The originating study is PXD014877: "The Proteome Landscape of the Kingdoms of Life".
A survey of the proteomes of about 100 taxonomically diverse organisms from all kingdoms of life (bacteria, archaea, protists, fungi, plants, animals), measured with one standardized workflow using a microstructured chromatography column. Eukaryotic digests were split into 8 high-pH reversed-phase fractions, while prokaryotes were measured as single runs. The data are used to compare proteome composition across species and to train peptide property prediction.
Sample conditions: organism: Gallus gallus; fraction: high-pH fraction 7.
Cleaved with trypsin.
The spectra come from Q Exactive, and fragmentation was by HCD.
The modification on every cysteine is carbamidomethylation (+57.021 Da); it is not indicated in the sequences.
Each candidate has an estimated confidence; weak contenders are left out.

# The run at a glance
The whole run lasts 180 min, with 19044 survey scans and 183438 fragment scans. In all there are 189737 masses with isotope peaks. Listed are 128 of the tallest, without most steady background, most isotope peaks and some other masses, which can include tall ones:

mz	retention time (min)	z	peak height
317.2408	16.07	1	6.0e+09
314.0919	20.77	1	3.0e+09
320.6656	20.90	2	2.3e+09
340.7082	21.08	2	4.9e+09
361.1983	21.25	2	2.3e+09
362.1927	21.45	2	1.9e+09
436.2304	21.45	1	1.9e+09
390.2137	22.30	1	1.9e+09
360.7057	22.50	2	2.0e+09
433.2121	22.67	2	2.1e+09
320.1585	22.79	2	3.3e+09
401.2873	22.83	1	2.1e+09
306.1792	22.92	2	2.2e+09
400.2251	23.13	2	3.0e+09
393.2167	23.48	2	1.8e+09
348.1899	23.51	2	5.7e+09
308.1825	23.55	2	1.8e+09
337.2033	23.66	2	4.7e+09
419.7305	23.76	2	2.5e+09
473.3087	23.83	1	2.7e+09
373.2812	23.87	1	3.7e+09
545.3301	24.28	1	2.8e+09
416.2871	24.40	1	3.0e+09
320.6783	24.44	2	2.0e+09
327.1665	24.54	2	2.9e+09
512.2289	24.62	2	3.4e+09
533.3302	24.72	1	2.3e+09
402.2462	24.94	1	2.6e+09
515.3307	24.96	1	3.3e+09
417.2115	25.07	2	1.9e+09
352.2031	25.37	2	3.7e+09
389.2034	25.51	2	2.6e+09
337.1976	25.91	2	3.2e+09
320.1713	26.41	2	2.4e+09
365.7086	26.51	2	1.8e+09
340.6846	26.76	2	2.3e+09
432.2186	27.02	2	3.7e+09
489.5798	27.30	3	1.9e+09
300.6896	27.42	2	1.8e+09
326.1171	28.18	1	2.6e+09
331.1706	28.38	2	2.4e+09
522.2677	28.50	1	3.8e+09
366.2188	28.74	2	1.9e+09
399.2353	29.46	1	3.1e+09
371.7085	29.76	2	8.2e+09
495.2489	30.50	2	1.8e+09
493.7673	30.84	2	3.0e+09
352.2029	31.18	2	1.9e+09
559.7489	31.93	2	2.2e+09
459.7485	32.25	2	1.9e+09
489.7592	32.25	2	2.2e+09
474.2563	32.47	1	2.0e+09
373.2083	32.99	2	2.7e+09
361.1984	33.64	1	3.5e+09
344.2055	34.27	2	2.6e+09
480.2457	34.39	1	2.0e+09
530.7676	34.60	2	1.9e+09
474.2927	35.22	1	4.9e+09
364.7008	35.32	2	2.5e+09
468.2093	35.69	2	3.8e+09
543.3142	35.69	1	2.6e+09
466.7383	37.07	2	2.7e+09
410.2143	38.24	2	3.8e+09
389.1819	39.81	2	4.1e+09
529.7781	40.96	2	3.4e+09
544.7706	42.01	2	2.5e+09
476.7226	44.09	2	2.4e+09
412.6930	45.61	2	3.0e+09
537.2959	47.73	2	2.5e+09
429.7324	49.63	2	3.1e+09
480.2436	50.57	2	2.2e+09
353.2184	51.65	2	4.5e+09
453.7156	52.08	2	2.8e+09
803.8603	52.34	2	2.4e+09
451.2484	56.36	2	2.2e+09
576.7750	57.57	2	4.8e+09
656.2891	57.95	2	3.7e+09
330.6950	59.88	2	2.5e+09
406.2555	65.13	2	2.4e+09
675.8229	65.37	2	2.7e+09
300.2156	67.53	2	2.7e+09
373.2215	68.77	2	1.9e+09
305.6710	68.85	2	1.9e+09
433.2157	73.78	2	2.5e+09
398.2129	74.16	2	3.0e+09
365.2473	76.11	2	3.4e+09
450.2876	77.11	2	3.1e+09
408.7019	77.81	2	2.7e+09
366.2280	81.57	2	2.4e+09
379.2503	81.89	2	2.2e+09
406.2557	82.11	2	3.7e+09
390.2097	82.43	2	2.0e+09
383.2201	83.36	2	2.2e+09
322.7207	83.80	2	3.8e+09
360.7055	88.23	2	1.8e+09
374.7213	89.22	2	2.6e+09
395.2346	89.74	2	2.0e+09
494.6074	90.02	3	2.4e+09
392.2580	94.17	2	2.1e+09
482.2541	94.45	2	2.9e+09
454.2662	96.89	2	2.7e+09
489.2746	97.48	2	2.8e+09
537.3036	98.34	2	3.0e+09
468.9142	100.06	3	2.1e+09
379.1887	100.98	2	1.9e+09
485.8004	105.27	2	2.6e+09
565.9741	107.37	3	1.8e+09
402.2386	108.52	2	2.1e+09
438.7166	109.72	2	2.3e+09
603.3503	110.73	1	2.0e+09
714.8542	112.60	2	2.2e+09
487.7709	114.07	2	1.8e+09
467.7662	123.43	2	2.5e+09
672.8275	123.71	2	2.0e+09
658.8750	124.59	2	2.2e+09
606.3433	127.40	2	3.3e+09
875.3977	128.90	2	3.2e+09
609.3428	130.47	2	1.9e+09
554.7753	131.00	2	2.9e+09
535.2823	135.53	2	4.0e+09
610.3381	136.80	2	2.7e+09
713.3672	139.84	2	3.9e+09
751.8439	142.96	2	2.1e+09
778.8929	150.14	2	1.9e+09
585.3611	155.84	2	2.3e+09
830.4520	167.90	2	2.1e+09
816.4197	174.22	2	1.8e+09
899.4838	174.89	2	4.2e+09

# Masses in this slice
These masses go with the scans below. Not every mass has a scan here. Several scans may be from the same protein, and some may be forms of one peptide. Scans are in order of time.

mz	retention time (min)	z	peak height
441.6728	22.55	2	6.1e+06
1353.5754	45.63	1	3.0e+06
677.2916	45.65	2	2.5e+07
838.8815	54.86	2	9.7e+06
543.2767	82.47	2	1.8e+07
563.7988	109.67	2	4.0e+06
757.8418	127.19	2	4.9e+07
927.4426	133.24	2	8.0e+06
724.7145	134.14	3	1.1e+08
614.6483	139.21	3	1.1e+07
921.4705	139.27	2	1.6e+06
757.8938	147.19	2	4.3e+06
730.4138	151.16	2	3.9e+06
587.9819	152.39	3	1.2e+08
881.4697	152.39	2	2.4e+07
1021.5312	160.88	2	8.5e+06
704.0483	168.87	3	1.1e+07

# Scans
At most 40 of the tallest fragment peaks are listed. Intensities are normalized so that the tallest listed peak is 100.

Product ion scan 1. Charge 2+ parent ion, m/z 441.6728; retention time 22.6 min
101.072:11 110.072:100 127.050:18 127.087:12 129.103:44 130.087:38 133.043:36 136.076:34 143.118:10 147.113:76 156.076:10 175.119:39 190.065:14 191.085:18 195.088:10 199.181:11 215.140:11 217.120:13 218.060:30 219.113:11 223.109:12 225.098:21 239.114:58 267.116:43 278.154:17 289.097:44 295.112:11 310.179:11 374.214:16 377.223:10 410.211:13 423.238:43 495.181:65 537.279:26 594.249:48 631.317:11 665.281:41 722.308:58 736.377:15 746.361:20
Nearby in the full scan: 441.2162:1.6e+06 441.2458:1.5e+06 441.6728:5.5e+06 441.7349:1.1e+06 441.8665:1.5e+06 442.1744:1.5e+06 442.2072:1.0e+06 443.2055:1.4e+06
Peak annotations:
- 175.119: y1
- 495.181: y3
- 594.249: y4
- 665.281: y5
- 722.308: y6
- 218.060: b2
- 289.097: b3
- 133.043: a1
- 190.065: a2
Potential peptides:
#1 CGAVCCR [very strong]

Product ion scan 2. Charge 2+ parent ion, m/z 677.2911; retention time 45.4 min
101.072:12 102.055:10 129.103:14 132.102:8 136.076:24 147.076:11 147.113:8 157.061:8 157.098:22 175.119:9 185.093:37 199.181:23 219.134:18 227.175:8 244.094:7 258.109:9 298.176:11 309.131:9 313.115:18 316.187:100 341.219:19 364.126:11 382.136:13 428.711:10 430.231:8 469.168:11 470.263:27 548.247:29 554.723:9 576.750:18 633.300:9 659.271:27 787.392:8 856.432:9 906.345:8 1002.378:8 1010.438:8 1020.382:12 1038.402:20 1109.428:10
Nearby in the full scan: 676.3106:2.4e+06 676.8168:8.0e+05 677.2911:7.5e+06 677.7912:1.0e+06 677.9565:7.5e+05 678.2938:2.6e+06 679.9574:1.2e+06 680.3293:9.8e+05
Peak annotations:
- 132.102: y1
- 219.134: y2
- 316.187: y3
- 430.231: y4
- 244.094: b3
- 1038.402: b12
- 298.176: y3-H2O
- 313.115: b4-H2O
- 906.345: b11-H2O
- 1020.382: b12-H2O
- 102.055: a1
Potential peptides:
#1 EGGSSSSSTGSNPSI [strong]

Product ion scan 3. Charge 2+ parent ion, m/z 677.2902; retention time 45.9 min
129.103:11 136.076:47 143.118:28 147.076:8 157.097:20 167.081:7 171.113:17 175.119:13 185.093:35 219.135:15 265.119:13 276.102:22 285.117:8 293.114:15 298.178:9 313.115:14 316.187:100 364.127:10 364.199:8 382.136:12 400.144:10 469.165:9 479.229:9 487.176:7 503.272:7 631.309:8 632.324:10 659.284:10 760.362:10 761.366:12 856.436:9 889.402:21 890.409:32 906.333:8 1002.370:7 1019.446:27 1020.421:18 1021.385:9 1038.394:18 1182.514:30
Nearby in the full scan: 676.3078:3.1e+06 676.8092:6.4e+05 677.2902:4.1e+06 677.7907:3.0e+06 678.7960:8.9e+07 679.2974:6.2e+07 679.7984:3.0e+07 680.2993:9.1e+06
The same precursor as scan 2. The peaks in common include scan 2's b12, y2 and y3.
Peak annotations:
- 219.135: y2
- 316.187: y3
- 1038.394: b12
- 298.178: y3-H2O
- 313.115: b4-H2O
- 400.144: b5-H2O
- 487.176: b6-H2O
- 906.333: b11-H2O
- 1021.385: b12-NH3
Potential peptides:
#1 EGGSSSSSTGSNPSI [weak]

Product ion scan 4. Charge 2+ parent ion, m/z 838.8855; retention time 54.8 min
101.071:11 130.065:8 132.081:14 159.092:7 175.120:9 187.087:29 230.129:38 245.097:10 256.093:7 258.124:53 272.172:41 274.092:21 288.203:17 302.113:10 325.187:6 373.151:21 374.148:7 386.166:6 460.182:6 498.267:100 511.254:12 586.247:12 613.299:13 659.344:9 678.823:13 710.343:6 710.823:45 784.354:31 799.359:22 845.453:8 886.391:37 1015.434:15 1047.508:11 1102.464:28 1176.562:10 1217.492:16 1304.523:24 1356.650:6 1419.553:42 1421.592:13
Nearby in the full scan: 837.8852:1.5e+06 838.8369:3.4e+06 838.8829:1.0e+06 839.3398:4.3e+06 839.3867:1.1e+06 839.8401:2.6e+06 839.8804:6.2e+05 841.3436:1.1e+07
Peak annotations:
- 175.120: y1
- 288.203: y2
- 659.344: y5
- 845.453: y7
- 1047.508: y9
- 1176.562: y10
- 710.823: y12^2
- 678.823: y12-CH4SO^2
- 101.071: a2
Potential peptides:
#1 AGQPM(ox)ESDSVQQDIR [strong]

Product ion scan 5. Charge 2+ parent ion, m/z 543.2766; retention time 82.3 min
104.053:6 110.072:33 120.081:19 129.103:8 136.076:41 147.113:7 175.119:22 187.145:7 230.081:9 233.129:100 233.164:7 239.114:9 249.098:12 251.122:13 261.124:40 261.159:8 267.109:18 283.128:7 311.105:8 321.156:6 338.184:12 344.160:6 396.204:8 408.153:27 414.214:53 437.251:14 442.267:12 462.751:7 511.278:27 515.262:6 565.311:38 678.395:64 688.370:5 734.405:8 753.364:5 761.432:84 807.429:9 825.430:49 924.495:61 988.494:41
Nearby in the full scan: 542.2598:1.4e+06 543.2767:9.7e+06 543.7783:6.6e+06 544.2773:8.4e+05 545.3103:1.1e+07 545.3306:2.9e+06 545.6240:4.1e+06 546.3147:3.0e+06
Peak annotations:
- 175.119: y1
- 338.184: y2
- 437.251: y3
- 565.311: y4
- 678.395: y5
- 825.430: y6
- 988.494: y7
- 261.124: b2
- 321.156: y2-NH3
- 761.432: y6-CH4SO
- 924.495: y7-CH4SO
- 344.160: b3-CH4SO
- 233.129: a2
- 511.278: p-CH4SO^2
- 311.105: int(YM(ox))
- 104.053: imm M
- 136.076: imm Y
Potential peptides:
#1 PYM(ox)IQVYR [very strong]

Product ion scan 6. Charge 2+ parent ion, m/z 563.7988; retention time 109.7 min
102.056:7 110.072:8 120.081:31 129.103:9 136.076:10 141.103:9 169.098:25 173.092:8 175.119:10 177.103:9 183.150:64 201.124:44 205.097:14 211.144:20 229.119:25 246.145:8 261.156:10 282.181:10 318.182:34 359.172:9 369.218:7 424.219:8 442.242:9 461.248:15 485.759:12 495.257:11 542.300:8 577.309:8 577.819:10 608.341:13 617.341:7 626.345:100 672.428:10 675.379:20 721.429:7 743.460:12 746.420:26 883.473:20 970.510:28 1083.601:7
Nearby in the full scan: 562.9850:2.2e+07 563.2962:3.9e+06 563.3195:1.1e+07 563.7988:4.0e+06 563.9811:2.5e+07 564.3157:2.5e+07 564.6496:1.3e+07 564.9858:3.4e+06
Peak annotations:
- 261.156: y2
- 424.219: y3
- 495.257: y4
- 608.341: y5
- 721.429: y6
- 129.103: y1-H2O
- 102.056: a1
- 173.092: a2
- 120.081: imm F
- 136.076: imm Y
Potential peptides:
#1 EAGFILAYNK via the M+1 peak [strong]

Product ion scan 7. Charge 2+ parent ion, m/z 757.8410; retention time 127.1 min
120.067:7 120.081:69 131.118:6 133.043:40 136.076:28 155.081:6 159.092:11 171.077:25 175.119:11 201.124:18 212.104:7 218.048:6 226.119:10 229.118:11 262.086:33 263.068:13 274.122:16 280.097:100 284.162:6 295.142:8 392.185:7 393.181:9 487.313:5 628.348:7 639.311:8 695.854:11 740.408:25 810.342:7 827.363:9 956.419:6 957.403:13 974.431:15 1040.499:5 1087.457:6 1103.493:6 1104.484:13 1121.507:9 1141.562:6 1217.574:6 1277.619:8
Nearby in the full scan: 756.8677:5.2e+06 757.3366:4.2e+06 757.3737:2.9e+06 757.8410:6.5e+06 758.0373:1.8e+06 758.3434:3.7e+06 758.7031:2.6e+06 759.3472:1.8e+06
Peak annotations: none
Potential peptides: none found

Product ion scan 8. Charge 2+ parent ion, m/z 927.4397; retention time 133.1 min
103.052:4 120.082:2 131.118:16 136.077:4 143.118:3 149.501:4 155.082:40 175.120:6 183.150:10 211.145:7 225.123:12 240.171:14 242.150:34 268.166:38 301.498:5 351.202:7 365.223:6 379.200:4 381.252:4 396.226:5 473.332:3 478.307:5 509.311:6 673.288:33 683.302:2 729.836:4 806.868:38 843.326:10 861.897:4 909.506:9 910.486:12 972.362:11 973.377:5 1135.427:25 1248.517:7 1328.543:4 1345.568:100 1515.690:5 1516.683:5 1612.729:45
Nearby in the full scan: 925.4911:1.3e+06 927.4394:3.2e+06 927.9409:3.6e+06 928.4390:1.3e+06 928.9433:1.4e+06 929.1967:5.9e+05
Peak annotations:
- 175.120: y1
- 683.302: y5
- 843.326: y6
- 972.362: y7
- 1135.427: y8
- 1248.517: y9
- 1345.568: y10
- 673.288: y10^2
- 729.836: y11^2
- 1515.690: y12
- 1612.729: y13
- 806.868: y13^2
- 242.150: b2
- 396.226: b4
- 509.311: b5
- 1328.543: y10-NH3
- 861.897: y14-H2O^2
- 225.123: b2-NH3
- 379.200: b4-NH3
- 155.082: int(PG)
- 183.150: int(LP-CO)
- 211.145: int(LP)
- 268.166: int(PGL)
- 381.252: int(GLPI)
- 478.307: int(PGLPI)
- 120.082: imm F
- 136.077: imm Y
- 1516.683: y12 M+1
Potential peptides:
#1 IQPGLPIYECNSFCR [very strong]

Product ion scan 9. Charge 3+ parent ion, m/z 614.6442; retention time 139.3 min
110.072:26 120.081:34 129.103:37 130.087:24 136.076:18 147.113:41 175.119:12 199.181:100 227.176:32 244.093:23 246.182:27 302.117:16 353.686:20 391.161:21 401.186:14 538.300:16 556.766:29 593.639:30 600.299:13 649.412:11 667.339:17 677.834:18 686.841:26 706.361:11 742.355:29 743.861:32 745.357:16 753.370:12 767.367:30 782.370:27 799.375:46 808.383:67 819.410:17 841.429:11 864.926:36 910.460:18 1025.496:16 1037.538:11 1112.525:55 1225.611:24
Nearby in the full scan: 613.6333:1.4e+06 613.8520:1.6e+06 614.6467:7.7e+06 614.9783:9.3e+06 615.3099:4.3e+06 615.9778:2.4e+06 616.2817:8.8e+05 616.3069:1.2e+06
Peak annotations:
- 175.119: y1
- 538.300: y4
- 667.339: y5
- 782.370: y6
- 910.460: y7
- 1025.496: y8
- 1112.525: y9
- 556.766: y9^2
- 1225.611: y10
- 686.841: y11^2
- 743.861: y12^2
- 808.383: y13^2
- 864.926: y14^2
- 227.176: b2
- 677.834: y11-H2O^2
- 799.375: y13-H2O^2
- 600.299: b5-NH3
- 199.181: a2
- 244.093: int(EN)
- 391.161: int(ENF)
- 120.081: imm F
- 136.076: imm Y
Potential peptides:
#1 LLENFLSDKDEYLSR [strong]

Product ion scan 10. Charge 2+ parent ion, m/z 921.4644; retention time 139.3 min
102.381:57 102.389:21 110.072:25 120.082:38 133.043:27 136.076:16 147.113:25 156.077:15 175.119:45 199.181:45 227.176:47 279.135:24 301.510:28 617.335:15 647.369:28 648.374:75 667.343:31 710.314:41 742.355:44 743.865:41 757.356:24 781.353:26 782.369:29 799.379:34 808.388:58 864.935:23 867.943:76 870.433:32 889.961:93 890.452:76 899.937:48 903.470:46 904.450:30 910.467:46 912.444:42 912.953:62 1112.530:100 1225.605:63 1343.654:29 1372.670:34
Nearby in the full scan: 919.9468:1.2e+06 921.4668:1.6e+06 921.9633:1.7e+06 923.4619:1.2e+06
Same neutral mass as scan 9, at another charge and at about the same time. Shared peaks include scan 9's y5, y6, y7, y9, y10, y12^2, y13^2 and y14^2.
Peak annotations:
- 175.119: y1
- 667.343: y5
- 782.369: y6
- 910.467: y7
- 1112.530: y9
- 1225.605: y10
- 1372.670: y11
- 743.865: y12^2
- 808.388: y13^2
- 864.935: y14^2
- 227.176: b2
- 617.335: b5
- 799.379: y13-H2O^2
- 199.181: a2
- 912.953: p-NH3^2
- 120.082: imm F
- 136.076: imm Y
Potential peptides:
#1 LLENFLSDKDEYLSR [very strong]

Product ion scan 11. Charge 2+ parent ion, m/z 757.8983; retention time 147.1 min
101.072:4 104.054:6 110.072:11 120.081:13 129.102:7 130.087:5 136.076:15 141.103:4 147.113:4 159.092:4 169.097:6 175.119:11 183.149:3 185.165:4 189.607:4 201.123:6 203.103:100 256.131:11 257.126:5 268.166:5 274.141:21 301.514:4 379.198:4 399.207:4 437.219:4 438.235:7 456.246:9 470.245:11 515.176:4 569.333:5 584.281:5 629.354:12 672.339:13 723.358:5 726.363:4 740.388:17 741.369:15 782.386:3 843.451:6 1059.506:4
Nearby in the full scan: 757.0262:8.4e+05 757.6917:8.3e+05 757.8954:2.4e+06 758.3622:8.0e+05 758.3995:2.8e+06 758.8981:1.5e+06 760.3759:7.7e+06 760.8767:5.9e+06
Peak annotations:
- 203.103: y2
- 672.339: y7
- 274.141: b3
- 843.451: b8
- 782.386: y8-H2O
- 256.131: b3-H2O
- 456.246: b5-H2O
- 569.333: b6-H2O
- 141.103: int(AP-CO)
- 169.097: int(AP)
- 201.123: int(LS)
- 257.126: int(QQ)
- 268.166: int(PGL)
- 399.207: int(PGLM)
- 470.245: int(PGLMA)
- 101.072: imm Q
- 104.054: imm M
Potential peptides:
#1 SSVLSIQQPGLMAPS [weak]

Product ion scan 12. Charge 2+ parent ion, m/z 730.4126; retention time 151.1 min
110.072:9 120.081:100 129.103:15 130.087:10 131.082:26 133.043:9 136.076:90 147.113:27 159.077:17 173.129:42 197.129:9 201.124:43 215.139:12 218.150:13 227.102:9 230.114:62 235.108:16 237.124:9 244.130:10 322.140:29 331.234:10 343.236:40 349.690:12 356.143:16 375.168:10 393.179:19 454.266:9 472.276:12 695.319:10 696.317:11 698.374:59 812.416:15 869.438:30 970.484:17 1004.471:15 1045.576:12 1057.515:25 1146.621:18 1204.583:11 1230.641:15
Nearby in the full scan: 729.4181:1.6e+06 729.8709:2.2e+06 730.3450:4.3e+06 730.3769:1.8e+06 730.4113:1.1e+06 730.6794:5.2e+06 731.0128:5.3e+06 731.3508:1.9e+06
Peak annotations:
- 147.113: y1
- 218.150: y2
- 331.234: y3
- 1045.576: y9
- 1146.621: y10
- 201.124: b2
- 129.103: y1-H2O
- 130.087: y1-NH3
- 173.129: a2
Potential peptides:
#1 SLLTDQQLMVIAK [very strong]
Probable second peptide in the scan: SAYALCTFAFSTGNPEEPVK (3+, m/z 730.35): b2 159.077, b3 322.140, y3 343.236, b4 393.179, y4 472.276, y6 698.374, y7 812.416, y8 869.438, y9 970.484, y10 1057.515, y11 1204.583

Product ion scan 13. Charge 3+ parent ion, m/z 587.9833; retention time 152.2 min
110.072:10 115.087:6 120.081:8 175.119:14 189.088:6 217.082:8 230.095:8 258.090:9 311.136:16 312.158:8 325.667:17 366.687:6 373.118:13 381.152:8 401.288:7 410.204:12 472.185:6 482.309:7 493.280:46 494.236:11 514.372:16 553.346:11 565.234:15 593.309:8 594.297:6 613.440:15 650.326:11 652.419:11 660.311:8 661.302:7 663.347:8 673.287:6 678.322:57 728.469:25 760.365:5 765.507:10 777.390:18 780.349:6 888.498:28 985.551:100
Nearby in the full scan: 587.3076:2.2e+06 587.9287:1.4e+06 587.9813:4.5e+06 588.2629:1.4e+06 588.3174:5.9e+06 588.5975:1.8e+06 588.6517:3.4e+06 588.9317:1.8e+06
Peak annotations:
- 175.119: y1
- 401.288: y3
- 514.372: y4
- 613.440: y5
- 728.469: y6
- 888.498: y7
- 985.551: y8
- 493.280: y8^2
- 565.234: b5
- 678.322: b6
- 777.390: b7
- 660.311: b6-H2O
- 661.302: b6-NH3
- 760.365: b7-NH3
- 650.326: a6
- 230.095: int(PC-CO)
- 258.090: int(PC)
- 373.118: int(PCD)
- 381.152: int(HEN)
- 472.185: int(VPCD)
- 494.236: int(HENL)
- 110.072: imm H
Potential peptides:
#1 SPHENLVPCDVLLLR [very strong]

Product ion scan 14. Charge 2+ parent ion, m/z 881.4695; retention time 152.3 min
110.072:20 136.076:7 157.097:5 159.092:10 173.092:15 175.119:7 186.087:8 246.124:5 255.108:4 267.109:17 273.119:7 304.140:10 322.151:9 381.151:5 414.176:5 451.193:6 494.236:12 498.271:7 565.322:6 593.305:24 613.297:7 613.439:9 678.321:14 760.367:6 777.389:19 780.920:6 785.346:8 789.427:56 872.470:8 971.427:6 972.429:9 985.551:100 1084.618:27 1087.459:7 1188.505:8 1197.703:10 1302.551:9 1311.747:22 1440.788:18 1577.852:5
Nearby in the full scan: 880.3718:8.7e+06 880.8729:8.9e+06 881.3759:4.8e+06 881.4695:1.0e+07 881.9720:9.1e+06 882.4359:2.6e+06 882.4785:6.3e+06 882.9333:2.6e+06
The same neutral mass as scan 13, at another charge and at about the same time. Recurring here: that scan's b6, b7, y1, y5 and y8.
Peak annotations:
- 175.119: y1
- 613.439: y5
- 985.551: y8
- 1084.618: y9
- 1197.703: y10
- 1311.747: y11
- 1440.788: y12
- 1577.852: y13
- 789.427: y13^2
- 322.151: b3
- 451.193: b4
- 678.321: b6
- 777.389: b7
- 780.920: y13-NH3^2
- 304.140: b3-H2O
- 760.367: b7-NH3
- 157.097: a2
- 872.470: p-H2O^2
- 267.109: int(HE)
- 381.151: int(HEN)
- 494.236: int(HENL)
- 110.072: imm H
Potential peptides:
#1 SPHENLVPCDVLLLR [very strong]

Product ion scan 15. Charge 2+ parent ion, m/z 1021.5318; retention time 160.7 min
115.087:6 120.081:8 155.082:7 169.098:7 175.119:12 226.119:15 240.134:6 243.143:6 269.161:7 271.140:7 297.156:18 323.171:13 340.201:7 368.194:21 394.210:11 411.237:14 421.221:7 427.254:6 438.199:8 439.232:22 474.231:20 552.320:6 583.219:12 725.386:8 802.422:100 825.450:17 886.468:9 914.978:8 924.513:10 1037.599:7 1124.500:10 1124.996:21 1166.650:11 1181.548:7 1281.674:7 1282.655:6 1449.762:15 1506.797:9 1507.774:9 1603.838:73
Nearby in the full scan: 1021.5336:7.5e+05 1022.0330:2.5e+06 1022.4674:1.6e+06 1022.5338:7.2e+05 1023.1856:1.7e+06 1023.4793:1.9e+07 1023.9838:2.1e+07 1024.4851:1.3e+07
Peak annotations:
- 175.119: y1
- 552.320: y4
- 825.450: y7
- 924.513: y8
- 1037.599: y9
- 1166.650: y10
- 1281.674: y11
- 1449.762: y13
- 725.386: y13^2
- 1506.797: y14
- 1603.838: y15
- 802.422: y15^2
- 886.468: y17^2
- 914.978: y18^2
- 271.140: b4
- 368.194: b5
- 439.232: b6
- 421.221: b6-H2O
- 115.087: a2
- 340.201: a5
- 411.237: a6
- 155.082: int(GP)
- 169.098: int(PA)
- 226.119: int(AGP)
- 297.156: int(AAGP)
- 323.171: int(GPAP)
- 438.199: int(PGPAD)
Potential peptides:
#1 AAAGPAPGPADELVSSVTLYR [very strong]

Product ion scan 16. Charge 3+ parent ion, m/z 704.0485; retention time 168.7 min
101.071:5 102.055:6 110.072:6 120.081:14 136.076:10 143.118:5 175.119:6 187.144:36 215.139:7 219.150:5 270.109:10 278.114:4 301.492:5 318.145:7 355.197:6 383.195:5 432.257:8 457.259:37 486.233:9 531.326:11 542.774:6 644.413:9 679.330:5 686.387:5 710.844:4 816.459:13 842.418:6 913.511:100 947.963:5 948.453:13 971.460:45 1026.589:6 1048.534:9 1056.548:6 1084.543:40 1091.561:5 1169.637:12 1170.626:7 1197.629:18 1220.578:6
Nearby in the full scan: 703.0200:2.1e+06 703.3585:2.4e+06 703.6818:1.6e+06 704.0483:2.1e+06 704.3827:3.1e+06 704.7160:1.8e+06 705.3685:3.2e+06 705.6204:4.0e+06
Peak annotations:
- 175.119: y1
- 432.257: y4
- 531.326: y5
- 644.413: y6
- 816.459: y8
- 913.511: y9
- 457.259: y9^2
- 1026.589: y10
- 842.418: b7
- 971.460: b8
- 486.233: b8^2
- 1084.543: b9
- 542.774: b9^2
- 1197.629: b10
- 355.197: b6-H2O^2
- 1056.548: a9
- 1169.637: a10
- 270.109: int(PGD)
- 383.195: int(IPGD)
- 102.055: imm E
Potential peptides:
#1 WRPISSDEIIPGDIVSIGR [very strong]

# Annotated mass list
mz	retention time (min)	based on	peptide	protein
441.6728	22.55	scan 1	CGAVCCR	SUV39H2 (or a close relative)
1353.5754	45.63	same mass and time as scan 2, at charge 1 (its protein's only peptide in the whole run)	EGGSSSSSTGSNPSI	BF1 (rests on one peptide)
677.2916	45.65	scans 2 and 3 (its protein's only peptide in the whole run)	EGGSSSSSTGSNPSI	BF1 (rests on one peptide)
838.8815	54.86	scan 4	AGQPM(ox)ESDSVQQDIR	TBC1D24
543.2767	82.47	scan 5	PYM(ox)IQVYR	ATP13A1
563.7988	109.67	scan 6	EAGFILAYNK via the M+1 peak	SUV39H2
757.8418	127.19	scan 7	not assigned	-
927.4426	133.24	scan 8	IQPGLPIYECNSFCR	SUV39H2
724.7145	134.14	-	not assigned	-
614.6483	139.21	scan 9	LLENFLSDKDEYLSR	SUV39H2
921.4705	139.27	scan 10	LLENFLSDKDEYLSR	SUV39H2
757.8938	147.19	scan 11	SSVLSIQQPGLMAPS (uncertain)	SEC24A, if the peptide is right
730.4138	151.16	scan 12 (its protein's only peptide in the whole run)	SLLTDQQLMVIAK	NLRP1L (rests on one peptide)
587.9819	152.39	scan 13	SPHENLVPCDVLLLR	ATP13A1
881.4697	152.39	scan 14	SPHENLVPCDVLLLR	ATP13A1
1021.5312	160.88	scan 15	AAAGPAPGPADELVSSVTLYR	ATP13A1
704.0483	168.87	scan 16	WRPISSDEIIPGDIVSIGR	ATP13A1

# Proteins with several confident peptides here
- Scans 1, 6, 8, 9 and 10: 4 peptides of Histone-lysine N-methyltransferase SUV39H2 (SUV39H2, Q5F3W5). These scans cover residues 85-99, 201-210, 216-230 and 397-403 of its 407 residues. 1 of the peptides could also come from a close relative.
- Scans 5, 13, 14, 15 and 16: 4 peptides of Endoplasmic reticulum transmembrane helix translocase (ATP13A1, A0A8V0XGA8). These scans cover residues 70-90, 341-348 and 352-385 of its 1259 residues.